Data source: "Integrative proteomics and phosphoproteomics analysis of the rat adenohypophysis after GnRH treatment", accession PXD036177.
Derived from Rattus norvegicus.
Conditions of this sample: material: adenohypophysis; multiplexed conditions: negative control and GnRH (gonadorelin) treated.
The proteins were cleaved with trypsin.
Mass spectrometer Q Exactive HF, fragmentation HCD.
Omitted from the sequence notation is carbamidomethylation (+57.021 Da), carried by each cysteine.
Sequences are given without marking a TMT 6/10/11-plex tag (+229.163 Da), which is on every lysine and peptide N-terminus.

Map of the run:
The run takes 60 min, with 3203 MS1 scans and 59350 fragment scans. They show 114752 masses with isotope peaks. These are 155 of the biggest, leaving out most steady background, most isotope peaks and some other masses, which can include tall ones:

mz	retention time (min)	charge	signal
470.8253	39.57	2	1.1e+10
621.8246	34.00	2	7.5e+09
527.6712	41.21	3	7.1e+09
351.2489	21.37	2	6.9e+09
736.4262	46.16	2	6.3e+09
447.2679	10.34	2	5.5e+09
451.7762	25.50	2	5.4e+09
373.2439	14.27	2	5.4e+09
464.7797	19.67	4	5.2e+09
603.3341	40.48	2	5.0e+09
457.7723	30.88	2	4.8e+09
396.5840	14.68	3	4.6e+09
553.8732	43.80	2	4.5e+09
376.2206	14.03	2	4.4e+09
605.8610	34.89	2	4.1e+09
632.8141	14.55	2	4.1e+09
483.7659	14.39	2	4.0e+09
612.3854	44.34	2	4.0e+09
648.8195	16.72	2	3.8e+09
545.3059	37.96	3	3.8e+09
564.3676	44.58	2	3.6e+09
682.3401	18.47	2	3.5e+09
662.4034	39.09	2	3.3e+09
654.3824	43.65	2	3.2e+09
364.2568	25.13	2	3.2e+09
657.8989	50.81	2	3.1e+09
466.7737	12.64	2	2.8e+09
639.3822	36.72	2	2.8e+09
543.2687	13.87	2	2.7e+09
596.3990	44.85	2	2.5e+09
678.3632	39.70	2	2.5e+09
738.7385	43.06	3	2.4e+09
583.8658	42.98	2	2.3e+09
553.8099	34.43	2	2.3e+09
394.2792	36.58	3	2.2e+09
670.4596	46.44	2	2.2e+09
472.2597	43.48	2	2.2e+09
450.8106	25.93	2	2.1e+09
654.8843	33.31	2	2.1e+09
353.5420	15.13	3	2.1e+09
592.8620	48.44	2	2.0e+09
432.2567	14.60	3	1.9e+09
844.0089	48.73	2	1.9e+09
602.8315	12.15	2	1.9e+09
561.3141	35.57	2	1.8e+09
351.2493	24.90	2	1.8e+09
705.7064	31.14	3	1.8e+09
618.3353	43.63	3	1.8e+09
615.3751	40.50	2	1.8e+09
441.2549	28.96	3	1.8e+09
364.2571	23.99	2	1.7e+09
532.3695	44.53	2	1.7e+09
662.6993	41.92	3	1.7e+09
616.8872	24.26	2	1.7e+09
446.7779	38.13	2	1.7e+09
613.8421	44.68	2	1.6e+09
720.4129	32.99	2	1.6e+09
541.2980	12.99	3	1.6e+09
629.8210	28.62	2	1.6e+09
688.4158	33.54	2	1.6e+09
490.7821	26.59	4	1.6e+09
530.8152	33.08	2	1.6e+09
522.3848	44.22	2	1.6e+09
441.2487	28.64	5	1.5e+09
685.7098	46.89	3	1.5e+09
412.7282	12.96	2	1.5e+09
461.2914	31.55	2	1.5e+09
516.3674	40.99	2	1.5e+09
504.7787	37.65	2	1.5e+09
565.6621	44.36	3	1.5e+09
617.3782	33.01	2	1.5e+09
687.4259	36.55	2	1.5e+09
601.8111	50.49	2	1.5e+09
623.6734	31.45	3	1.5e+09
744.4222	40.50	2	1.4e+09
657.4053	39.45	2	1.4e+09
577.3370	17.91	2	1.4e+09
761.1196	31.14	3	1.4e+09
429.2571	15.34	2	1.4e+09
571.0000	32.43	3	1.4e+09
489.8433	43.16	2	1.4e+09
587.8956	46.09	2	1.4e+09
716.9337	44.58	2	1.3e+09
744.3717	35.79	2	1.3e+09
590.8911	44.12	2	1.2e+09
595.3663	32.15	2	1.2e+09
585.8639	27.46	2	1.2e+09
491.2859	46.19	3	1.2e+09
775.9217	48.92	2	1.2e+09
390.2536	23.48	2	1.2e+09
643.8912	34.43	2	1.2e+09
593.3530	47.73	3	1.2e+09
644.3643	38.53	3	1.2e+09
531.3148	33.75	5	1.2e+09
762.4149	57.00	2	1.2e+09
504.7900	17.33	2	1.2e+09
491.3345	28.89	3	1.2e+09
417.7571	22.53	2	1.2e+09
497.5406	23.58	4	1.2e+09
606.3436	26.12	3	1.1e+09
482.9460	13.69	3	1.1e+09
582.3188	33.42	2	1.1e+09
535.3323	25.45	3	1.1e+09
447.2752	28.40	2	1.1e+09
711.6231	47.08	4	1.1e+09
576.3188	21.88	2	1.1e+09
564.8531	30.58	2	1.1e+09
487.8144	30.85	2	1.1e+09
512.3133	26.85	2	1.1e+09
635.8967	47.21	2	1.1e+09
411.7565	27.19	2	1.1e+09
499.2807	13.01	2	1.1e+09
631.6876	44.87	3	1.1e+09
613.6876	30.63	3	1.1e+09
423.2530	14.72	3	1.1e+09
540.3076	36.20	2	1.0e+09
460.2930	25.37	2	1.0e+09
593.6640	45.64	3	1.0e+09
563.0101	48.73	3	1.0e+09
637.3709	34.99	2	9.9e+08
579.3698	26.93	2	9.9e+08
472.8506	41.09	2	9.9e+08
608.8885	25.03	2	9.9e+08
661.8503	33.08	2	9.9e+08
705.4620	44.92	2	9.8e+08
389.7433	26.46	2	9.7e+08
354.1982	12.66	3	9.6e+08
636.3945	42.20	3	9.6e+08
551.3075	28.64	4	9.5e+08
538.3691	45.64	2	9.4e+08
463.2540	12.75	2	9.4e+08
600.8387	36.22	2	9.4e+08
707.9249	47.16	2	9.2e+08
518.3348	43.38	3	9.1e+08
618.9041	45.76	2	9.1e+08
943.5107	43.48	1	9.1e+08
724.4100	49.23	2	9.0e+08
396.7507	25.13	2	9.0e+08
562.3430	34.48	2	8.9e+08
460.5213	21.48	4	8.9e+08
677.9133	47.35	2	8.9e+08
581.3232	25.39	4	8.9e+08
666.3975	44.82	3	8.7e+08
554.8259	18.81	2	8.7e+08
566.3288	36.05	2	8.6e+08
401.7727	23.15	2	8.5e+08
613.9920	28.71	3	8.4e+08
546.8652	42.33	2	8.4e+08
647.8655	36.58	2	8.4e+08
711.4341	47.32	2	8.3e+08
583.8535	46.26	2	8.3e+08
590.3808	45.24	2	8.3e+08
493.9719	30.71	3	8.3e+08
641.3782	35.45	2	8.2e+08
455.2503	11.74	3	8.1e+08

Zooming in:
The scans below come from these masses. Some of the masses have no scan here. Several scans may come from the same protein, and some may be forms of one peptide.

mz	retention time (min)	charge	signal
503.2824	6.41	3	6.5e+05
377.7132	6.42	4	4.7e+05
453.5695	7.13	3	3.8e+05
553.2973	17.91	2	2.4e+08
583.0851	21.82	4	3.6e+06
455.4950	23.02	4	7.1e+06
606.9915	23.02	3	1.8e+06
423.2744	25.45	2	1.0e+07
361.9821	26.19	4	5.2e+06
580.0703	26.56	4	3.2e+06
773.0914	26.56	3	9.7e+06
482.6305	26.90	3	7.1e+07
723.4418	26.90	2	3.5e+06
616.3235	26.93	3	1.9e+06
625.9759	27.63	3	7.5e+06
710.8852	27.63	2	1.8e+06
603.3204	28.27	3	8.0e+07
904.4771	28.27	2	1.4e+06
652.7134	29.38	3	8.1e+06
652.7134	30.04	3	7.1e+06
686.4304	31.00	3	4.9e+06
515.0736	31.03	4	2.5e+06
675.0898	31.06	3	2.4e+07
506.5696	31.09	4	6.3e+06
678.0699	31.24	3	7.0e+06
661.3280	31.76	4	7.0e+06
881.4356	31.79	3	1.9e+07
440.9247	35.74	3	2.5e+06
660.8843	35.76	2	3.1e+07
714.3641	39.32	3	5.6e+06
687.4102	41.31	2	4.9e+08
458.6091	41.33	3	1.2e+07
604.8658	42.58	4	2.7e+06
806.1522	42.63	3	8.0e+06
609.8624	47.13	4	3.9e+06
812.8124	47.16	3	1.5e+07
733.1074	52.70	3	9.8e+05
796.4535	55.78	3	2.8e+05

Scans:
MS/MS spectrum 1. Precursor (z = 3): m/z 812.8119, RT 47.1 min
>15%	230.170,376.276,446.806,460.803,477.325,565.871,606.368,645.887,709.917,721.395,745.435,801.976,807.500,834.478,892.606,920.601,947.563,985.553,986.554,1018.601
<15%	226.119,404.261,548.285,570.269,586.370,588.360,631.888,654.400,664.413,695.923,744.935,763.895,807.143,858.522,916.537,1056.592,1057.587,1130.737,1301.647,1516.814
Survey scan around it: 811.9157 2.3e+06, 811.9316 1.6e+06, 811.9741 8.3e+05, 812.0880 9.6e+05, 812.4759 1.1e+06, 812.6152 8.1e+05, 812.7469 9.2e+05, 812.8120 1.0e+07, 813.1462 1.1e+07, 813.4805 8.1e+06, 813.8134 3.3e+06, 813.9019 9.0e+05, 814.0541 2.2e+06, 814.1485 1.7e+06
Ions assigned: 376.276 y1 +K, 477.325 y2 +T, 606.368 y3 +E, 721.395 y4 +D, 834.478 y5 +L, 947.563 y6 +I, 1018.601 y7 +A, 1516.814 y11, 404.261 b3++ +KYG, 920.601 b4 +I, 460.803 b4++, 1130.737 b6 +PL, 565.871 b6++, 645.887 b7++ +C, 709.917 b8++ +Q, 745.435 b9++ +A, 801.976 b10++ +I, 858.522 b11++ +L, 588.360 y3-H2O, 892.606 a4, 807.143 precursor-NH3+++, 570.269 int(PLCQA), 230.170 cleaved tag
Match: KYGIPLCQAILDETK
Match probability: 99%
Source protein: Annexin A1 (Anxa1, P07150)

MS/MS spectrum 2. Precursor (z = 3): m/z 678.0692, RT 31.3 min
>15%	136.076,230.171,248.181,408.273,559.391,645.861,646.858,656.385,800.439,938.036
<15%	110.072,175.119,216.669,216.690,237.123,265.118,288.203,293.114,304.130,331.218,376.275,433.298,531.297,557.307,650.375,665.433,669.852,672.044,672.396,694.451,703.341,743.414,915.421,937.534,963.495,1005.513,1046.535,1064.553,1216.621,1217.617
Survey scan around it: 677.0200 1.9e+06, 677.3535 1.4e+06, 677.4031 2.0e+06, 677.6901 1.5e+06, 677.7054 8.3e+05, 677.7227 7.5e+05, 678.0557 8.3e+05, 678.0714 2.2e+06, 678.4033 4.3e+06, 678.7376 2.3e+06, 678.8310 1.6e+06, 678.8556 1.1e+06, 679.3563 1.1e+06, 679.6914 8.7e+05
Ions assigned: 376.275 y1 +K, 433.298 y2 +G, 559.391 y6++, 665.433 y8++ +PD, 703.341 b4, 915.421 b6 +PD, 800.439 b10++, 672.396 precursor-NH3+++, 230.171 cleaved tag
Match: QESEPDKLTIGK
Match probability: 90%
Source protein: Zinc finger MYM-type containing 4 (Zmym4, A0A8I5YBQ0)

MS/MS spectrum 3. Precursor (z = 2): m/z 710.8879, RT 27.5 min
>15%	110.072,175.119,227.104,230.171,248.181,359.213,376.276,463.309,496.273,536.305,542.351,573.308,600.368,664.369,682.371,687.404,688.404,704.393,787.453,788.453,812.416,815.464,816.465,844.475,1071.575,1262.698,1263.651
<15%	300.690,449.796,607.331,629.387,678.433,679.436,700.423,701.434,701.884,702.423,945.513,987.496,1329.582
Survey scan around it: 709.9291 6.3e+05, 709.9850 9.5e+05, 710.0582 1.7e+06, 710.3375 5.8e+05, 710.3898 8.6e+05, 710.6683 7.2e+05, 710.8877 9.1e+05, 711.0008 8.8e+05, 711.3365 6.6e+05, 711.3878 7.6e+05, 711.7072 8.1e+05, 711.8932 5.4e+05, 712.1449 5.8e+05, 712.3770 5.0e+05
Ions assigned: 376.276 y1 +K, 812.416 y4 +CFE, 359.213 b1 +E, 496.273 b2 +H, 701.884 precursor-H2O++, 110.072 imm(H), 230.171 cleaved tag
Match: EHICFEK
Match probability: 98%
Source protein: Oxidoreductase NAD-binding domain-containing protein 1 (Oxnad1, A6KFX2)
Probably mixed in: AGAISASGPELEGASHSK (3+, m/z 709.72): 463.309 y2, 542.351 b4, 600.368 y3, 629.387 b5, 687.404 y4, 700.423 b6, 787.453 b7, 844.475 b8

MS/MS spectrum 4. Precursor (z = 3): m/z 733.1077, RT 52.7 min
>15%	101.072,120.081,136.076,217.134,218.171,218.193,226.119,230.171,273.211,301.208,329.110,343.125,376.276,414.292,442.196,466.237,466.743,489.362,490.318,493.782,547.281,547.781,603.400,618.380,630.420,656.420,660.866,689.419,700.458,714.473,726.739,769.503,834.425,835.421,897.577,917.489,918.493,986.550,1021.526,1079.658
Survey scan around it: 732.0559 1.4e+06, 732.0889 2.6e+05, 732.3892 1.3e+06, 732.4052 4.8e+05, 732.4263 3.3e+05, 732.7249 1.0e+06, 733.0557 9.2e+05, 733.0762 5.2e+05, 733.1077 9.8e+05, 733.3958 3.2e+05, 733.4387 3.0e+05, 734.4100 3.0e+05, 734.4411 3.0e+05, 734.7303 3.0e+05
Ions assigned: 376.276 y1 +K, 490.318 y2 +N, 618.380 y3 +Q, 689.419 y4 +A, 986.550 y7 +PAE, 493.782 y7++, 656.420 b4, 769.503 b5 +L, 897.577 b6 +Q, 1079.658 b8-H2O, 101.072 imm(Q), 230.171 cleaved tag
Match: LLEALQLSLPAEAQNK as its M+1 isotope
Match probability: 99%
Source protein: Rho GTPase activating protein 6 (Arhgap6, A0A8I6AAE4)

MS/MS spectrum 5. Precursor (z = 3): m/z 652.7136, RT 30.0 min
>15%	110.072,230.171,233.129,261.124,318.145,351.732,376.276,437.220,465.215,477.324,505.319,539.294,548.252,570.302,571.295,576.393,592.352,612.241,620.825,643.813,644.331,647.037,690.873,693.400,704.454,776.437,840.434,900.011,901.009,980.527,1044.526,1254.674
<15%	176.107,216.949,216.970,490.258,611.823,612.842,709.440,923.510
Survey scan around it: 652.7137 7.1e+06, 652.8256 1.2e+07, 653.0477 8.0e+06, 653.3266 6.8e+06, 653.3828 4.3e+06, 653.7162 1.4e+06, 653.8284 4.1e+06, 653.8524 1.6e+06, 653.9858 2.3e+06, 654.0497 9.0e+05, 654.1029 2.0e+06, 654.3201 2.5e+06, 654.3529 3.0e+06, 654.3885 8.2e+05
Ions assigned: 376.276 y1 +K, 477.324 y2 +T, 576.393 y3 +V, 704.454 y4 +Q, 1254.674 y8, 351.732 b2++ +KN[+0.9840], 570.302 b5++ +YCN, 690.873 b7++ +IQ, 647.037 precursor-NH3+++, 230.171 cleaved tag
Match: KN[+0.9840]YCNIQVTK
Match probability: 99%
Source protein: Coatomer subunit delta (Arcn1, Q66H80)

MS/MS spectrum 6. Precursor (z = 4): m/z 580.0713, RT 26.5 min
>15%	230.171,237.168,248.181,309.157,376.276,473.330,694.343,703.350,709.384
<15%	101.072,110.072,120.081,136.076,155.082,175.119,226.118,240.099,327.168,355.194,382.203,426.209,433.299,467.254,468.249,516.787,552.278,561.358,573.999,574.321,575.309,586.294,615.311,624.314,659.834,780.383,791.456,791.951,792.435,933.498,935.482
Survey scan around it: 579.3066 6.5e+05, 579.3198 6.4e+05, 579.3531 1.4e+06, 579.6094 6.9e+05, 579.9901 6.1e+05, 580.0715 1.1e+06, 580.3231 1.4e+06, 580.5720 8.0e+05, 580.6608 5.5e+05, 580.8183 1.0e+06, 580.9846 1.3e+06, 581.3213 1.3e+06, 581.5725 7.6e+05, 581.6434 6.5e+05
Ions assigned: 376.276 y1 +K, 473.330 y2 +P, 237.168 y2++, 709.384 b4, 355.194 b4++, 935.482 b6 +PE, 624.314 b10++, 659.834 b11++ +A, 703.350 b12++ +S, 780.383 b14++ +PG, 615.311 b10-H2O++, 694.343 b12-H2O++, 155.082 int(PG), 226.118 int(PGA), 327.168 int(PGAT), 110.072 imm(H), 230.171 cleaved tag
Match: VNHEPEPASGASPGATIPK
Match probability: 99%
Source protein: Myc box-dependent-interacting protein 1 (Bin1, O08839)

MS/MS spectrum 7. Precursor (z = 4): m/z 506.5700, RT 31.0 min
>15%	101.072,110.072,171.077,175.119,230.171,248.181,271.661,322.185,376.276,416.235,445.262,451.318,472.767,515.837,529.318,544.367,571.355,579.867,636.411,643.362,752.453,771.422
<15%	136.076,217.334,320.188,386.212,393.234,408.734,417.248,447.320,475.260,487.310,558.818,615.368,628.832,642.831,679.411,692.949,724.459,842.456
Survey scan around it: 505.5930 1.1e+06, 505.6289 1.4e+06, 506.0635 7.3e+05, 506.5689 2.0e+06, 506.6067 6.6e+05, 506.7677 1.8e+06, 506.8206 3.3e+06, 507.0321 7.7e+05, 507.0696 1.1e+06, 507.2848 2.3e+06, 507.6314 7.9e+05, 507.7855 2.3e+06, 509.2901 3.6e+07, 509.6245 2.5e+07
Ions assigned: 376.276 y1 +K, 544.367 y3 +PA, 451.318 y4++ +K, 515.837 y5++ +E, 579.867 y6++ +Q, 636.411 y7++ +I, 692.949 y8++ +L, 445.262 b2 +TN, 752.453 b5 +PPL, 571.355 y6-NH3++, 724.459 a5, 615.368 int(QEK), 101.072 imm(Q), 230.171 cleaved tag
Match: TNPPLIQEKPAK
Match probability: 99%
Source protein: Eukaryotic translation initiation factor 4 gamma 2 (Eif4g2, A0ABZ3NNC4)

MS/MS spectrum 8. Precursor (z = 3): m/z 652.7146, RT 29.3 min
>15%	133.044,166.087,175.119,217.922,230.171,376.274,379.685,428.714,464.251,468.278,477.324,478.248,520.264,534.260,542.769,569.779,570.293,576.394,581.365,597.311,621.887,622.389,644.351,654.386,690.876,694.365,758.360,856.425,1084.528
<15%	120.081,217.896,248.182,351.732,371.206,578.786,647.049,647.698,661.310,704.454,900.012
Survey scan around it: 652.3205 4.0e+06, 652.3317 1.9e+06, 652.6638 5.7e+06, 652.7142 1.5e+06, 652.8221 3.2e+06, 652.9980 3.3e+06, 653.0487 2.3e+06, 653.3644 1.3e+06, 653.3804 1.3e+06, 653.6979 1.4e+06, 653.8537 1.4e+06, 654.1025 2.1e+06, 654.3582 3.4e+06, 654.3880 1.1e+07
The same precursor as scan 5. Recurring here: scan 5's b2++, b5++, b7++, y1, y2, y3 and y4.
Ions assigned: 376.274 y1 +K, 477.324 y2 +T, 576.394 y3 +V, 704.454 y4 +Q, 351.732 b2++ +KN[+0.9840], 570.293 b5++ +YCN, 690.876 b7++ +IQ, 647.049 precursor-NH3+++, 133.044 imm(C(cam)), 230.171 cleaved tag
Match: KN[+0.9840]YCNIQVTK
Match probability: 75%
Also possible: KNYCN[+0.9840]IQVTK, probability 5%; other, probability 20%
The site of the modification is ambiguous.
Source protein: Coatomer subunit delta (Arcn1, Q66H80), if the peptide is right

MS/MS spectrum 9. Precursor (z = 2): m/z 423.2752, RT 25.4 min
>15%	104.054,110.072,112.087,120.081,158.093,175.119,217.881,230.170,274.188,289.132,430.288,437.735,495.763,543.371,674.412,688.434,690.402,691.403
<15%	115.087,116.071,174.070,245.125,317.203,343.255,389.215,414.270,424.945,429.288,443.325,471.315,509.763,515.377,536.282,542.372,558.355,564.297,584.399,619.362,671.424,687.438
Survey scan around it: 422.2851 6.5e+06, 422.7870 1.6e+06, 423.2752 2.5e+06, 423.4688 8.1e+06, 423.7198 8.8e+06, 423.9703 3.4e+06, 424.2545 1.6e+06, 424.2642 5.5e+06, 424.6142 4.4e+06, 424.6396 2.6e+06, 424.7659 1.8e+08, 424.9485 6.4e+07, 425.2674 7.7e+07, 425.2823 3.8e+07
Ions assigned: none
Match: no confident match

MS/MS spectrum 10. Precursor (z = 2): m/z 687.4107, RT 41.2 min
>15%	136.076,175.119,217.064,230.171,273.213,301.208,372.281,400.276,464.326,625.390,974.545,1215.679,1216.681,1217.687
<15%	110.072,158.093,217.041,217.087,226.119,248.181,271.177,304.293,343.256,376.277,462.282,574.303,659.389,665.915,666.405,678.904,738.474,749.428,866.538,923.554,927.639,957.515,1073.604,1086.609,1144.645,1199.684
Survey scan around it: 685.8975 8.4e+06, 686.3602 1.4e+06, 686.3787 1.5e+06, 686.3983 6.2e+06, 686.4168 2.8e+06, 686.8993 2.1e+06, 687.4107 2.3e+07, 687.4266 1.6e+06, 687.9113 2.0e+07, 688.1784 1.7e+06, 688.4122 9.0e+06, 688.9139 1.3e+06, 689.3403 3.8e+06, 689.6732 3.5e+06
Ions assigned: 175.119 y1 +R, 749.428 y6, 974.545 y8 +PQ, 1073.604 y9 +V, 301.208 b1 +A, 400.276 b2 +V, 625.390 b4 +PQ, 738.474 b5 +L, 866.538 b6 +Q, 923.554 b7 +G, 1086.609 b8 +Y, 1199.684 b9 +L, 158.093 y1-NH3, 271.177 y2-NH3, 957.515 y8-NH3, 273.213 a1, 372.281 a2, 678.904 precursor-NH3++, 226.119 int(PQ), 136.076 imm(Y), 230.171 cleaved tag
Match: AVPQLQGYLR
Match probability: 99%
Source protein: Large ribosomal subunit protein eL6 (Rpl6, P21533)

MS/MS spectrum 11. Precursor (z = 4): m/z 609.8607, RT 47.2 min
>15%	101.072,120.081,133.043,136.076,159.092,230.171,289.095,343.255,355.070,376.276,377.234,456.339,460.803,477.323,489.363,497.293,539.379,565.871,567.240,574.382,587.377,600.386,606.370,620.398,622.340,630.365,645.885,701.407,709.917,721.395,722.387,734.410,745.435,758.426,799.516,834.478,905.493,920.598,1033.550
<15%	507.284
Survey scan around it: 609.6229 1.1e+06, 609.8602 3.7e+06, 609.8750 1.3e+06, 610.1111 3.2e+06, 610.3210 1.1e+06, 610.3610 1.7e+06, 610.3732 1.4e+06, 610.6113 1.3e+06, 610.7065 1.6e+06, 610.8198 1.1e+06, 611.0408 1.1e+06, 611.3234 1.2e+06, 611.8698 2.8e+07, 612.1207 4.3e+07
The same neutral mass as scan 1, at another charge and at about the same time. The peaks in common include that scan's b7++, b8++, b9++, y1, y2, y3, y4 and y5.
Ions assigned: 376.276 y1 +K, 477.323 y2 +T, 606.370 y3 +E, 721.395 y4 +D, 834.478 y5 +L, 920.598 b4, 460.803 b4++, 565.871 b6++ +PL, 645.885 b7++ +C, 709.917 b8++ +Q, 745.435 b9++ +A, 701.407 b8-NH3++, 289.095 int(CQ), 101.072 imm(Q), 133.043 imm(C(cam)), 136.076 imm(Y), 230.171 cleaved tag
Match: KYGIPLCQAILDETK
Match probability: 99%
Source protein: Annexin A1 (Anxa1, P07150)

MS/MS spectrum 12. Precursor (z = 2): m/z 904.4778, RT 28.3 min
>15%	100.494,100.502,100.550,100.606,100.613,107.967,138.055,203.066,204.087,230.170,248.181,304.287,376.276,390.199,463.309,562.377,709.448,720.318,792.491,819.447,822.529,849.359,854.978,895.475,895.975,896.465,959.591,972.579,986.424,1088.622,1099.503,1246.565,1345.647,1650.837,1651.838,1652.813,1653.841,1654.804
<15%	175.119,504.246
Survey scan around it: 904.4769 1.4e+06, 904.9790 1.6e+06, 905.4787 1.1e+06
Ions assigned: 376.276 y1 +K, 463.309 y2 +S, 562.377 y3 +V, 709.448 y4 +F, 822.529 y5 +I, 959.591 y6 +H, 1088.622 y7 +E, 390.199 b1 +C, 504.246 b2 +N, 720.318 b4 +SE, 849.359 b5 +E, 986.424 b6 +H, 1099.503 b7 +I, 1246.565 b8 +F, 1345.647 b9 +V, 895.475 precursor-H2O++, 895.975 precursor-NH3++, 230.170 cleaved tag
Match: CNSEEHIFVSK
Match probability: 99%
Source protein: Lysosome-associated membrane glycoprotein 1 (Lamp1, P14562)

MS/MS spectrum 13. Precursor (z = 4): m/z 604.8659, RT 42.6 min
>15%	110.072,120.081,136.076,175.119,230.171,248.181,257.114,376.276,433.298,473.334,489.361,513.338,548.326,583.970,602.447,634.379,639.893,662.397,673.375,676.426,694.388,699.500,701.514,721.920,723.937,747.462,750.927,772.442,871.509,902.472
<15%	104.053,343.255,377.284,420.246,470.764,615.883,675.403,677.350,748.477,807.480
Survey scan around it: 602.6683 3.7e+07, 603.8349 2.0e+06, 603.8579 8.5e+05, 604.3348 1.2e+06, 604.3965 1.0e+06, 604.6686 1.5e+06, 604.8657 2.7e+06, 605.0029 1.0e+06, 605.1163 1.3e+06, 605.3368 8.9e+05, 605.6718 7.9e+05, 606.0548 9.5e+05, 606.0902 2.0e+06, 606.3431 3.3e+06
Ions assigned: 376.276 y1 +K, 489.361 y2 +I, 602.447 y3 +L, 701.514 y4 +V, 639.893 y9++, 675.403 y10++ +A, 723.937 y11++ +P, 343.255 b1 +L, 673.375 b4 +QSD, 772.442 b5 +V, 871.509 b6 +V, 110.072 imm(H), 230.171 cleaved tag
Match: LQSDVVVPAPQSHQVLIK
Match probability: 99%
Source protein: Quinone oxidoreductase (Cryz, Q6AYT0)

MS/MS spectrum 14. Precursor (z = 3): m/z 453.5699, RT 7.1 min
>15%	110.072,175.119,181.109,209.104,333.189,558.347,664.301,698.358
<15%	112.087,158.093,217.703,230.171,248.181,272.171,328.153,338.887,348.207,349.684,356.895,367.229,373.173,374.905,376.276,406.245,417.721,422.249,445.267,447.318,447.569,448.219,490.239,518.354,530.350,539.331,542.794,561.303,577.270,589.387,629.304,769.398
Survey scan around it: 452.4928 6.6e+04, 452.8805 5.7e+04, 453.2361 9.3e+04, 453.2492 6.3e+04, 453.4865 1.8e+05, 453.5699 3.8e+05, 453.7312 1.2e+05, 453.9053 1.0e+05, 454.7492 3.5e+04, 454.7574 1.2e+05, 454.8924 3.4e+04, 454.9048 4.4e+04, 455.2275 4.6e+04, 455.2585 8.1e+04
Ions assigned: 175.119 y1 +R, 490.239 y6, 577.270 y7 +S, 664.301 y8 +S, 445.267 b3 +GAS, 558.347 b4 +L, 348.207 b5++ +H, 158.093 y1-NH3, 530.350 a4, 447.569 precursor-H2O+++, 110.072 imm(H), 112.087 imm(R-NH3), 230.171 cleaved tag
Match: GASLHSSGGSGGR
Match probability: 98%
Source protein: Transmembrane and coiled-coil domain family 2 (Tmcc2, D3ZE26)

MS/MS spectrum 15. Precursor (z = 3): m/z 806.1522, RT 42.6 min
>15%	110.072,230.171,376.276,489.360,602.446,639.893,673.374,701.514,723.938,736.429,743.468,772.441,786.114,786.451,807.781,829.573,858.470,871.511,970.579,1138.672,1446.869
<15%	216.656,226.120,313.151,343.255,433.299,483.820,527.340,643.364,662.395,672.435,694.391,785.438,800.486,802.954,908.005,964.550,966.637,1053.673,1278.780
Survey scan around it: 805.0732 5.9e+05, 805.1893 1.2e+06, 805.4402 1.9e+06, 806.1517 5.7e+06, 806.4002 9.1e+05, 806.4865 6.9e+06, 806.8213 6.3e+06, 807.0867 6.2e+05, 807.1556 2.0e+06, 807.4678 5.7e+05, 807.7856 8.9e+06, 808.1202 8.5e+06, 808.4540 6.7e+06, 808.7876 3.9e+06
Same neutral mass as scan 13, at another charge and at about the same time. The peaks in common include scan 13's b5, b6, y1, y2, y3, y4, y9++ and y11++.
Ions assigned: 376.276 y1 +K, 489.360 y2 +I, 602.446 y3 +L, 701.514 y4 +V, 829.573 y5 +Q, 966.637 y6 +H, 483.820 y6++, 1053.673 y7 +S, 527.340 y7++, 1278.780 y9 +PQ, 639.893 y9++, 1446.869 y11 +PA, 723.938 y11++, 343.255 b1 +L, 673.374 b4 +QSD, 772.441 b5 +V, 871.511 b6 +V, 970.579 b7 +V, 1138.672 b9 +PA, 858.470 b14++, 908.005 b15++ +V, 964.550 b16++ +L, 785.438 b13-H2O++, 226.120 int(PQ), 313.151 int(PQS), 110.072 imm(H), 230.171 cleaved tag
Match: LQSDVVVPAPQSHQVLIK
Match probability: 99%
Source protein: Quinone oxidoreductase (Cryz, Q6AYT0)

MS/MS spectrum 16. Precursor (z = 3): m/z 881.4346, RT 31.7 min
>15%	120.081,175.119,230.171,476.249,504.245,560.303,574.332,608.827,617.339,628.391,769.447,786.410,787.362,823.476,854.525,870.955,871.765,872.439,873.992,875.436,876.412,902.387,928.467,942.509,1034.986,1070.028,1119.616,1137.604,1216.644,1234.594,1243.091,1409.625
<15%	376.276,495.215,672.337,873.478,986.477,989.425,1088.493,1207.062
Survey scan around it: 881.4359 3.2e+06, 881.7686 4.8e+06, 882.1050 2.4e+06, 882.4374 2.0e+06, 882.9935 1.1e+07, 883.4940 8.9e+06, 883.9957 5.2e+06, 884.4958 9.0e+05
Ions assigned: 175.119 y1 +R, 574.332 y6, 786.410 y8 +PD, 942.509 y9 +R, 617.339 y12++ +PPP, 870.955 y17++, 928.467 y18++ +D, 1070.028 y21++ +PAD, 504.245 b3 +GGC, 672.337 b5 +PA, 787.362 b6 +D, 902.387 b7 +D, 989.425 b8 +S, 1088.493 b9 +V, 1409.625 b12 +SFS, 1034.986 b18++, 1234.594 b23++, 560.303 y11-NH3++, 1216.644 y12-NH3, 608.827 y12-NH3++, 476.249 a3, 875.436 precursor-H2O+++, 120.081 imm(F), 230.171 cleaved tag
Match: GGCPADDSVSFSPPPRPDAASVAR
Match probability: 90%
Source protein: Transforming growth factor beta receptor 3 like (Tgfbr3l, A0ABK0M4B4)

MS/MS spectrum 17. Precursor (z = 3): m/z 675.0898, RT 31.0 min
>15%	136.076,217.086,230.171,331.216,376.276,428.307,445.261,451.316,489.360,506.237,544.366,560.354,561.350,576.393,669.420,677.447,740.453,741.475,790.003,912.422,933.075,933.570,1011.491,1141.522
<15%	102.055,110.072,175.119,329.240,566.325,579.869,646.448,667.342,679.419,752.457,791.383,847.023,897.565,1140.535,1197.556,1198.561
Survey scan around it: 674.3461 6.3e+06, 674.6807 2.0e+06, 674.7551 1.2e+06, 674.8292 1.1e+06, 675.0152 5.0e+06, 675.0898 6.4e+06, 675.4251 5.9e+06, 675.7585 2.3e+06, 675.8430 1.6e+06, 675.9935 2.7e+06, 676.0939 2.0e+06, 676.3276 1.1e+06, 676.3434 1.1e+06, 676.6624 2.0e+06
Same neutral mass as scan 7, at another charge and at about the same time. The peaks in common include scan 7's b2, b5, y1, y3, y4++ and y6++.
Ions assigned: 376.276 y1 +K, 544.366 y3 +PA, 451.316 y4++ +K, 579.869 y6++ +QE, 741.475 y9++ +PLI, 790.003 y10++ +P, 847.023 y11++ +N, 331.216 b1 +T, 445.261 b2 +N, 752.457 b5 +PPL, 740.453 b9++, 669.420 precursor-NH3+++, 102.055 imm(E), 230.171 cleaved tag
Match: TNPPLIQEKPAK
Match probability: 99%
Source protein: Eukaryotic translation initiation factor 4 gamma 2 (Eif4g2, A0ABZ3NNC4)

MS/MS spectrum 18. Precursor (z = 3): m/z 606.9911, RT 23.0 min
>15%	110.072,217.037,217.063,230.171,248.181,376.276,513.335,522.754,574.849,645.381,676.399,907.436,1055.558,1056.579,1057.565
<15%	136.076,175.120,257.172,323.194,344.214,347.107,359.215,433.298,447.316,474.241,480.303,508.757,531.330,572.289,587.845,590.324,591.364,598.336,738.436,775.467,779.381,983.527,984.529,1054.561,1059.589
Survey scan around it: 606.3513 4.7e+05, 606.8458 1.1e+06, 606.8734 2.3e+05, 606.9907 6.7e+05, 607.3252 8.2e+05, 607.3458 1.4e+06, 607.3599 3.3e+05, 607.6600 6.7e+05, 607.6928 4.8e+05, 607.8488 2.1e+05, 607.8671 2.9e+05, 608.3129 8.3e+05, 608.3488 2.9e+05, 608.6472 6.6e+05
Ions assigned: 376.276 y1 +K, 513.335 y2 +H, 257.172 y2++, 676.399 y3 +Y, 775.467 y4 +V, 359.215 b1 +E, 474.241 b2 +N[+0.9840], 779.381 b5 +GFT, 907.436 b6 +Q, 522.754 b7++ +H, 572.289 b8++ +V, 110.072 imm(H), 136.076 imm(Y), 230.171 cleaved tag
Match: EN[+0.9840]GFTQHVYHK
Match probability: 99%
Source protein: La ribonucleoprotein 1, translational regulator (Larp1, A0A8I6GJC3)

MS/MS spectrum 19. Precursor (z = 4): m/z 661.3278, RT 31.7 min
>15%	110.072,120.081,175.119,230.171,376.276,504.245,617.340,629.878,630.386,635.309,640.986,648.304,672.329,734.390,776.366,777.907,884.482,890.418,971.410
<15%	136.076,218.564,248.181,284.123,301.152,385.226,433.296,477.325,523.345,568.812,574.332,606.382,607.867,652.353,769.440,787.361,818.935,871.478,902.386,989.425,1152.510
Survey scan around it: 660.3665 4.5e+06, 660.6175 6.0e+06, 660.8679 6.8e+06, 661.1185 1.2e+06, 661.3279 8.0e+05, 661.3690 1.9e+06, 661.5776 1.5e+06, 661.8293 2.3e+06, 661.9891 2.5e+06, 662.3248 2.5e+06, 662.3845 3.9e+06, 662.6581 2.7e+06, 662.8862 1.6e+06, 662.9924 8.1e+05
Same neutral mass as scan 16, in a different charge state and at about the same time. Recurring here: that scan's b3, b5, b6, b7, b8, y1, y6 and y12++.
Ions assigned: 175.119 y1 +R, 574.332 y6, 568.812 y11++, 617.340 y12++ +P, 734.390 y14++ +FS, 777.907 y15++ +S, 504.245 b3 +GGC, 672.329 b5 +PA, 787.361 b6 +D, 902.386 b7 +D, 989.425 b8 +S, 971.410 b8-H2O, 284.123 int(PAD), 120.081 imm(F), 230.171 cleaved tag
Match: GGCPADDSVSFSPPPRPDAASVAR
Match probability: 90%
Source protein: Transforming growth factor beta receptor 3 like (Tgfbr3l, A0ABK0M4B4)

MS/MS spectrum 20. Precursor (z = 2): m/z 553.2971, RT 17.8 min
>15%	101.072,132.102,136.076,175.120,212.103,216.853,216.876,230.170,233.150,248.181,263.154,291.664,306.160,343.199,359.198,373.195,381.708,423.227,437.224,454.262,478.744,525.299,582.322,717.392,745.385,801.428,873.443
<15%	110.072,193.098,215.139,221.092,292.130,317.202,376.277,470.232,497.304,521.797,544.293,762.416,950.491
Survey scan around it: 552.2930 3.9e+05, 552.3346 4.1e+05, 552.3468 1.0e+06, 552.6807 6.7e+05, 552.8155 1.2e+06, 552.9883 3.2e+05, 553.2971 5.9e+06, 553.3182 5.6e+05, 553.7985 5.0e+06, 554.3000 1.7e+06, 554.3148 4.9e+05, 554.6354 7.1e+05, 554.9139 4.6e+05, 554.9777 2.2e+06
Ions assigned: 132.102 y1 +I, 233.150 y2 +T, 317.202 b1 +S, 454.262 b2 +H, 525.299 b3 +A, 582.322 b4 +G, 291.664 b4++, 745.385 b5 +Y, 373.195 b5++, 873.443 b6 +Q, 437.224 b6++, 215.139 y2-H2O, 343.199 y3-H2O, 478.744 b7-H2O++, 497.304 a3, 717.392 a5, 544.293 precursor-H2O++, 193.098 int(GY-CO), 221.092 int(GY), 292.130 int(YQ), 101.072 imm(Q), 110.072 imm(H), 136.076 imm(Y), 230.170 cleaved tag
Match: SHAGYQTI
Match probability: 99%
Source protein: Lysosome-associated membrane glycoprotein 1 (Lamp1, P14562)

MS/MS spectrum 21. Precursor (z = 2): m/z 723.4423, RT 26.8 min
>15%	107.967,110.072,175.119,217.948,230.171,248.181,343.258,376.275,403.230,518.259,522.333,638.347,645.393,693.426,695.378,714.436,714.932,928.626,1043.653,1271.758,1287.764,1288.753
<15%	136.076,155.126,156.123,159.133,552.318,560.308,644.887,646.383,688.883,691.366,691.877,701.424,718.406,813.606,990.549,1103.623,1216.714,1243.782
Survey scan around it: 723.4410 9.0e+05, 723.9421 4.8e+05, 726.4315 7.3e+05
Ions assigned: 175.119 y1 +R, 403.230 y3 +VE, 518.259 y4 +D, 990.549 y6 +KD, 1103.623 y7 +I, 552.318 y7++, 343.258 b1 +L, 813.606 b3 +IK, 928.626 b4 +D, 1043.653 b5 +D, 522.333 b5++, 1271.758 b7 +VE, 714.436 precursor-H2O++, 714.932 precursor-NH3++, 230.171 cleaved tag
Match: LIKDDVER
Match probability: 99%
Source protein: Pyridoxal-dependent decarboxylase domain-containing protein 1 (Pdxdc1, A0A1W2Q6L1)

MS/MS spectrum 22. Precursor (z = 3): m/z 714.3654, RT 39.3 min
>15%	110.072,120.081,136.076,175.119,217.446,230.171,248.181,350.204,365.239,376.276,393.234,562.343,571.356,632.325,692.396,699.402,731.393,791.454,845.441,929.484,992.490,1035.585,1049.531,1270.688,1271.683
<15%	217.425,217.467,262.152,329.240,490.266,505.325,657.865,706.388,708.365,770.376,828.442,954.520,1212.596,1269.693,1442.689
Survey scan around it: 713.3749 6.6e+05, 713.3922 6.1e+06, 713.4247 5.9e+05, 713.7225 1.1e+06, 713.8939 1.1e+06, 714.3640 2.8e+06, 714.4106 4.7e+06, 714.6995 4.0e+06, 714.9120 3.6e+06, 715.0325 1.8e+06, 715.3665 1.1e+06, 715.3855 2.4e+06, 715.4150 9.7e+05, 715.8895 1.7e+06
Ions assigned: 376.276 y1 +K, 505.325 y2 +E, 562.343 y3 +G, 699.402 y4 +H, 350.204 y4++, 828.442 y5 +E, 929.484 y6 +T, 632.325 b3 +SWE, 731.393 b4 +V, 845.441 b5 +N, 1049.531 b7 +FG, 1212.596 b8 +Y, 1442.689 b10 +TE, 708.365 precursor-H2O+++, 110.072 imm(H), 120.081 imm(F), 136.076 imm(Y), 230.171 cleaved tag
Match: SWEVNFGYTEHGEK
Match probability: 99%
Source protein: Protein FRA10AC1 homolog (Fra10ac1, Q5FVF1)

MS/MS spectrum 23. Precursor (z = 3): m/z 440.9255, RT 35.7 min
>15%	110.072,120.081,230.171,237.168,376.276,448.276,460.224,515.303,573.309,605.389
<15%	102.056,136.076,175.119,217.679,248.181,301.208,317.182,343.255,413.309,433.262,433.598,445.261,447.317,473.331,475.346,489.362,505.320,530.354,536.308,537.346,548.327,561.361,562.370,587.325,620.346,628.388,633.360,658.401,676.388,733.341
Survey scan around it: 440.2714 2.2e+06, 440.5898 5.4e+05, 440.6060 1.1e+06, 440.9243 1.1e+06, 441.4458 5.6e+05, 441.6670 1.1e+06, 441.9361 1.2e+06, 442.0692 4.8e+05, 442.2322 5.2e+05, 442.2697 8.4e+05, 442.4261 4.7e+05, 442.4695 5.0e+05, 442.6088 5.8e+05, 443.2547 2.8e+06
Ions assigned: 376.276 y1 +K, 473.331 y2 +P, 237.168 y2++, 530.354 y3 +G, 301.208 b1 +A, 448.276 b2 +F, 561.361 b3 +L, 676.388 b4 +D, 120.081 imm(F), 230.171 cleaved tag
Match: AFLDN[+0.9840]GPK
Match probability: 98%
Source protein: Eukaryotic translation initiation factor 4 gamma 2 (Eif4g2, A0ABZ3NNC4)

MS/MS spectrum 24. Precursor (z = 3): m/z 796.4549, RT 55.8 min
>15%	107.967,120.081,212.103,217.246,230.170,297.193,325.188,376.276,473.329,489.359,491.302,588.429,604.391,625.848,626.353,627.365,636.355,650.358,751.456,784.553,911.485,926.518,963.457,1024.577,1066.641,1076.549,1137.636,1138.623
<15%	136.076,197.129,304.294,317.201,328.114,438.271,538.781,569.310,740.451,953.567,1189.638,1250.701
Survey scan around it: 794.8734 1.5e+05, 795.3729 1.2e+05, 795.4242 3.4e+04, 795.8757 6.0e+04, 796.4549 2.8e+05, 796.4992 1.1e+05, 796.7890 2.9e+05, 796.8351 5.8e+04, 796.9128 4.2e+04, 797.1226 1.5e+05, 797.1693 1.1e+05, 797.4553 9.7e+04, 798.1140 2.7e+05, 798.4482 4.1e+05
Ions assigned: 376.276 y1 +K, 491.302 y2 +D, 604.391 y3 +I, 751.456 y4 +F, 911.485 y5 +C, 1024.577 y6 +I, 1137.636 y7 +L, 317.201 b1 +S, 627.365 b4 +PVN, 740.451 b5 +L, 926.518 b7 +GE, 1250.701 b10 +PNI, 197.129 int(PV), 212.103 int(PN), 325.188 int(PNI), 438.271 int(PNIL), 120.081 imm(F), 230.170 cleaved tag
Match: SPVNLGEPNILICFIDK
Match probability: 99%
Source protein: Histocompatibility 2, class II antigen E alpha (RT1-Da, Q6MG98)

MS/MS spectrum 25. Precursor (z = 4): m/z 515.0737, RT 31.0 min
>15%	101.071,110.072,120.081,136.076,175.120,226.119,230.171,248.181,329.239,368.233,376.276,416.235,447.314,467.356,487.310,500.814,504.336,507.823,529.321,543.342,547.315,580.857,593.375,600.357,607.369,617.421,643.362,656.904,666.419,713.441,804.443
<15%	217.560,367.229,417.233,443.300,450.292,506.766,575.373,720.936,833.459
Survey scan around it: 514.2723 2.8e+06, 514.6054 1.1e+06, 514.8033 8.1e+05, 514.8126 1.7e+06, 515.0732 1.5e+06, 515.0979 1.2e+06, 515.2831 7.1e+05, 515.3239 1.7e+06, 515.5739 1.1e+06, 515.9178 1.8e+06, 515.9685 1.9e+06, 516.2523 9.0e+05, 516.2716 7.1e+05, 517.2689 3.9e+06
Ions assigned: 376.276 y1 +K, 504.336 y2 +Q, 617.421 y3 +L, 443.300 b4++, 507.823 b5++ +E, 543.342 b6++ +A, 607.369 b7++ +Q, 656.904 b8++ +V, 720.936 b9++ +Q, 487.310 y2-NH3, 101.071 imm(Q), 230.171 cleaved tag
Match: KGIQEAQVQLQK
Match probability: 99%
Source protein: Pyridoxal-dependent decarboxylase domain-containing protein 1 (Pdxdc1, A0A1W2Q6L1)

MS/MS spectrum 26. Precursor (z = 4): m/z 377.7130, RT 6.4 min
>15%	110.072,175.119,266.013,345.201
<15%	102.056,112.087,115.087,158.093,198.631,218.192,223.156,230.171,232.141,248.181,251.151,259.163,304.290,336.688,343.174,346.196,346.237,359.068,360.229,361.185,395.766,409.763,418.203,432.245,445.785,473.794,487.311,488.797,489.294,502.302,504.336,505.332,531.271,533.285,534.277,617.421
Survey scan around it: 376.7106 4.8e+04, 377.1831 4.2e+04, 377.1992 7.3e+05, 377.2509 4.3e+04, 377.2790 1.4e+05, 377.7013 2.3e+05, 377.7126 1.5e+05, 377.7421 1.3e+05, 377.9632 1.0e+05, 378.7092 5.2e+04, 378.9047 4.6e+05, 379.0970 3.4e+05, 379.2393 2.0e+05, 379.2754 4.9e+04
Ions assigned: 175.119 y1 +R, 232.141 y2 +G, 361.185 y3 +E, 418.203 y4 +G, 360.229 b4++, 409.763 b5++ +V, 473.794 b7++ +AG, 502.302 b8++ +G, 158.093 y1-NH3, 343.174 y3-H2O, 102.056 imm(E), 110.072 imm(H), 112.087 imm(R-NH3), 230.171 cleaved tag
Match: RHPVVAGGSGEGR
Match probability: 99%
Source protein: La ribonucleoprotein 1, translational regulator (Larp1, A0A8I6GJC3)

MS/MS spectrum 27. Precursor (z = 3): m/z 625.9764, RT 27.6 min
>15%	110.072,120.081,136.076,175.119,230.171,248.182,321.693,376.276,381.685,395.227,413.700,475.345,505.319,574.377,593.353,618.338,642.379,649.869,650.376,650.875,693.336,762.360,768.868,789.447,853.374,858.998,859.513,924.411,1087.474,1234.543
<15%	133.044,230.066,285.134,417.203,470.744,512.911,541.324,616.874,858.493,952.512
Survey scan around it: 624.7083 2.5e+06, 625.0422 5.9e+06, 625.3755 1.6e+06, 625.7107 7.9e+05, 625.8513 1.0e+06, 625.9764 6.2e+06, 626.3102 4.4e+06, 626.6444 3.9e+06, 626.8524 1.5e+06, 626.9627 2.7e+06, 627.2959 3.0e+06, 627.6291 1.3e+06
Ions assigned: 376.276 y1 +K, 505.319 y2 +E, 642.379 y3 +H, 321.693 y3++, 789.447 y4 +F, 395.227 y4++, 952.512 y5 +Y, 693.336 b4, 853.374 b5 +C, 924.411 b6 +A, 1087.474 b7 +Y, 1234.543 b8 +F, 285.134 int(FH), 110.072 imm(H), 120.081 imm(F), 133.044 imm(C(cam)), 136.076 imm(Y), 230.171 cleaved tag
Match: YENGCAYFHEK
Match probability: 99%
Source protein: Pyridoxal-dependent decarboxylase domain-containing protein 1 (Pdxdc1, A0A1W2Q6L1)

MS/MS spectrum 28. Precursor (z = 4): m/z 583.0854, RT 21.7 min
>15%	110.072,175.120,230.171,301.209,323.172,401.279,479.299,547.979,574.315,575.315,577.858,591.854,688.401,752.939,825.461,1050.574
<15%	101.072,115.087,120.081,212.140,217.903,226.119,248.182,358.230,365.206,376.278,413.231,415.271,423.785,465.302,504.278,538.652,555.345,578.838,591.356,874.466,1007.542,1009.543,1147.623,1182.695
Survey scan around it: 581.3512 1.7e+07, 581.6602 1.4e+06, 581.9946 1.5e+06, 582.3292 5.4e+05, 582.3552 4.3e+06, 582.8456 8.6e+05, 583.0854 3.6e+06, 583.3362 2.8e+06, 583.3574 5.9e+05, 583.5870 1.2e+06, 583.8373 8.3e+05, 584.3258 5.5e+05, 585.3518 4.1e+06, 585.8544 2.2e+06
Ions assigned: 175.120 y1 +R, 504.278 y4 +LSE, 575.315 y5 +A, 688.401 y6 +L, 825.461 y7 +H, 413.231 y7++, 1050.574 y9 +PQ, 1147.623 y10 +P, 574.315 y10++, 415.271 b3++ +KQN, 479.299 b4++ +Q, 1182.695 b6 +PQ, 591.854 b6++, 752.939 b9++ +PPQ, 547.979 b10+++ +H, 226.119 int(QP), 323.172 int(PQP), 101.072 imm(Q), 110.072 imm(H), 230.171 cleaved tag
Match: KQNQPQPPQHLALSER
Match probability: 99%
Source protein: Proline-rich protein 3 (Prr3, Q6MG07)

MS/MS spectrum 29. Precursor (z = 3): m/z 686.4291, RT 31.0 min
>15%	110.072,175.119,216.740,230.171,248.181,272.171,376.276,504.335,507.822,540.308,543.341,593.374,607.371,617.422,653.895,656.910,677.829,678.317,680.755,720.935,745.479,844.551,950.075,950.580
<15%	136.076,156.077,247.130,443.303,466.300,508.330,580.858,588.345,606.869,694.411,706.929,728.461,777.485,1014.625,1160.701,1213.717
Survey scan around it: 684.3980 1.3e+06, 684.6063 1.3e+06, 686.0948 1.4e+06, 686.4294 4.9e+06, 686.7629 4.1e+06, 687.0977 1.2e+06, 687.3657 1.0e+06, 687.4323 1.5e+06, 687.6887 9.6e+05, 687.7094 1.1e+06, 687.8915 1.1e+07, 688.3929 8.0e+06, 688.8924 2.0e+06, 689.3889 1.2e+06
The same neutral mass as scan 25, in a different charge state and at about the same time. Shared peaks include scan 25's b5++, b6++, b7++, b8++, b9++, y1, y2 and y3.
Ions assigned: 376.276 y1 +K, 504.335 y2 +Q, 617.422 y3 +L, 745.479 y4 +Q, 844.551 y5 +V, 443.303 b4++, 1014.625 b5 +E, 507.822 b5++, 543.341 b6++ +A, 1213.717 b7 +Q, 607.371 b7++, 656.910 b8++ +V, 720.935 b9++ +Q, 777.485 b10++ +L, 728.461 y4-NH3, 680.755 precursor-NH3+++, 230.171 cleaved tag
Match: KGIQEAQVQLQK
Match probability: 99%
Source protein: Pyridoxal-dependent decarboxylase domain-containing protein 1 (Pdxdc1, A0A1W2Q6L1)

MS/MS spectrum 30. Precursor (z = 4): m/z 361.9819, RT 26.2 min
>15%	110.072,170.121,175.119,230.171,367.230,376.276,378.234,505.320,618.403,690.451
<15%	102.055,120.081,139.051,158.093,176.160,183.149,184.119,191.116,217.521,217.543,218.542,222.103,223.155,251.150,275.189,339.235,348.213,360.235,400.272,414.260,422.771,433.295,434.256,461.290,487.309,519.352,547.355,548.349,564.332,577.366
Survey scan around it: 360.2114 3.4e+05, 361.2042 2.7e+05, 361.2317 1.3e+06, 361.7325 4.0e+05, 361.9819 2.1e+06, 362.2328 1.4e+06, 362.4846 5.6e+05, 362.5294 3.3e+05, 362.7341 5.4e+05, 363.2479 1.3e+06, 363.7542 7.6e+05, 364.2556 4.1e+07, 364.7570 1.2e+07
Ions assigned: 376.276 y1 +K, 505.320 y2 +Q[+0.9840], 618.403 y3 +I, 378.234 y4++ +H, 360.235 y7+++ +PLL, 367.230 b1 +H, 184.119 b1++, 577.366 b3 +PL, 690.451 b4 +L, 414.260 b5++ +H, 487.309 y2-H2O, 339.235 a1, 223.155 int(LH-CO), 251.150 int(LH), 461.290 int(PLLH), 110.072 imm(H), 230.171 cleaved tag
Match: HPLLHIQ[+0.9840]K
Match probability: 99%
Source protein: Endoplasmic reticulum resident protein 44 (Erp44, A6KJF6)

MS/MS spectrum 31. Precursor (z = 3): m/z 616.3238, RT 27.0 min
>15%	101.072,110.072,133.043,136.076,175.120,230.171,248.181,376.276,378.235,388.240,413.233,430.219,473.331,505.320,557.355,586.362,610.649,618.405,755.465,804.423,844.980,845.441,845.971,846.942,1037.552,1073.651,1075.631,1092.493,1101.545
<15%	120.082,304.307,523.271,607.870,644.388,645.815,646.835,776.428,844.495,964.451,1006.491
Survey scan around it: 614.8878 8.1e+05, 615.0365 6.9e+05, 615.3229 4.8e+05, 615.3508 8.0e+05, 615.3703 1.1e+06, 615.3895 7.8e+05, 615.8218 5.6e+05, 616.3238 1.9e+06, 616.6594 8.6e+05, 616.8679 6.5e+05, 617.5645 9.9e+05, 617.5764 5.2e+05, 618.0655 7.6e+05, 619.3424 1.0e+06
Ions assigned: 376.276 y1 +K, 505.320 y2 +E, 618.405 y3 +L, 755.465 y4 +H, 378.235 y4++, 645.815 y8++, 557.355 b3 +LVD, 644.388 b4 +S, 804.423 b5 +C, 964.451 b6 +C, 1092.493 b7 +Q, 610.649 precursor-NH3+++, 101.072 imm(Q), 110.072 imm(H), 133.043 imm(C(cam)), 230.171 cleaved tag
Match: LVDSCCQHLEK
Match probability: 99%
Source protein: Rho GTPase activating protein 6 (Arhgap6, A0A8I6AAE4)

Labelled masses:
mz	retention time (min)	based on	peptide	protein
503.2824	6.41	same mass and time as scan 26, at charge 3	RHPVVAGGSGEGR	Larp1
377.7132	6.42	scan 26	RHPVVAGGSGEGR	Larp1
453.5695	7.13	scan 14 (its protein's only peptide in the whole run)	GASLHSSGGSGGR	Tmcc2 (rests on one peptide)
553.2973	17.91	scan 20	SHAGYQTI	Lamp1
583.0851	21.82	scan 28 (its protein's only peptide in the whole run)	KQNQPQPPQHLALSER	Prr3 (rests on one peptide)
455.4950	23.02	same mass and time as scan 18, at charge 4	EN[+0.9840]GFTQHVYHK	Larp1
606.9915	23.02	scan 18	EN[+0.9840]GFTQHVYHK	Larp1
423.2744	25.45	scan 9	unknown	-
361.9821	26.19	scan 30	HPLLHIQ[+0.9840]K	Erp44
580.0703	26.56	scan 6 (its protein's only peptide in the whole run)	VNHEPEPASGASPGATIPK	Bin1 (rests on one peptide)
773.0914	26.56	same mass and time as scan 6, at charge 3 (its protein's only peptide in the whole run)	VNHEPEPASGASPGATIPK	Bin1 (rests on one peptide)
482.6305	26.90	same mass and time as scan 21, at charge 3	LIKDDVER	Pdxdc1
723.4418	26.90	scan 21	LIKDDVER	Pdxdc1
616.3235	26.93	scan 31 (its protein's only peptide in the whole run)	LVDSCCQHLEK	Arhgap6 (rests on one peptide)
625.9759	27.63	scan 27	YENGCAYFHEK	Pdxdc1
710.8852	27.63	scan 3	EHICFEK	Oxnad1
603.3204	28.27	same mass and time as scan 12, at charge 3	CNSEEHIFVSK	Lamp1
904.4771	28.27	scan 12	CNSEEHIFVSK	Lamp1
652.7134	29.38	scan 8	KN[+0.9840]YCNIQVTK (uncertain)	Arcn1, if the peptide is right
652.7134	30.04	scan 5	KN[+0.9840]YCNIQVTK	Arcn1
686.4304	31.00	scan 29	KGIQEAQVQLQK	Pdxdc1
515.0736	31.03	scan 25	KGIQEAQVQLQK	Pdxdc1
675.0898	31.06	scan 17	TNPPLIQEKPAK	Eif4g2
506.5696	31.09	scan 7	TNPPLIQEKPAK	Eif4g2
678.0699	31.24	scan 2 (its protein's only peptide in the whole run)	QESEPDKLTIGK	Zmym4 (rests on one peptide)
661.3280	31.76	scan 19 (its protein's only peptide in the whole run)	GGCPADDSVSFSPPPRPDAASVAR	Tgfbr3l (rests on one peptide)
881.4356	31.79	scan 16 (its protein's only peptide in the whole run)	GGCPADDSVSFSPPPRPDAASVAR	Tgfbr3l (rests on one peptide)
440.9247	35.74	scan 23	AFLDN[+0.9840]GPK	Eif4g2
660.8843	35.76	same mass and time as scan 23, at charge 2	AFLDN[+0.9840]GPK	Eif4g2
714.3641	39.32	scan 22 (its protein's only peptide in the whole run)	SWEVNFGYTEHGEK	Fra10ac1 (rests on one peptide)
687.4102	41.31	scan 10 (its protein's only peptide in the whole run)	AVPQLQGYLR	Rpl6 (rests on one peptide)
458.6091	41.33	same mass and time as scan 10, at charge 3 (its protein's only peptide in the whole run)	AVPQLQGYLR	Rpl6 (rests on one peptide)
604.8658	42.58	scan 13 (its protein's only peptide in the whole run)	LQSDVVVPAPQSHQVLIK	Cryz (rests on one peptide)
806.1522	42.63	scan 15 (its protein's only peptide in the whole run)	LQSDVVVPAPQSHQVLIK	Cryz (rests on one peptide)
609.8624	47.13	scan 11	KYGIPLCQAILDETK	Anxa1
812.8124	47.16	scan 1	KYGIPLCQAILDETK	Anxa1
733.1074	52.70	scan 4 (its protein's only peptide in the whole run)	LLEALQLSLPAEAQNK as its M+1 isotope	Arhgap6 (rests on one peptide)
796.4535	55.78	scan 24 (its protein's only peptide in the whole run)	SPVNLGEPNILICFIDK	RT1-Da (rests on one peptide)

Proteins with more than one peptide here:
- Scans 4 and 31: 2 peptides of Rho GTPase activating protein 6 (Arhgap6, A0A8I6AAE4). These scans cover residues 376-391 and 412-422 of its 985 residues.
- Scans 7, 17 and 23: 2 peptides of Eukaryotic translation initiation factor 4 gamma 2 (Eif4g2, A0ABZ3NNC4). These scans cover residues 314-321 and 520-531 of its 906 residues.
- Scans 12 and 20: 2 peptides of Lysosome-associated membrane glycoprotein 1 (Lamp1, P14562). These scans cover residues 328-338 and 400-407 of its 407 residues.
- Scans 18 and 26: 2 peptides of La ribonucleoprotein 1, translational regulator (Larp1, A0A8I6GJC3). These scans cover residues 991-1001 and 1147-1159 of its 1204 residues.
- Scans 21, 25, 27 and 29: 3 peptides of Pyridoxal-dependent decarboxylase domain-containing protein 1 (Pdxdc1, A0A1W2Q6L1). These scans cover residues 131-141, 261-268 and 652-663 of its 820 residues.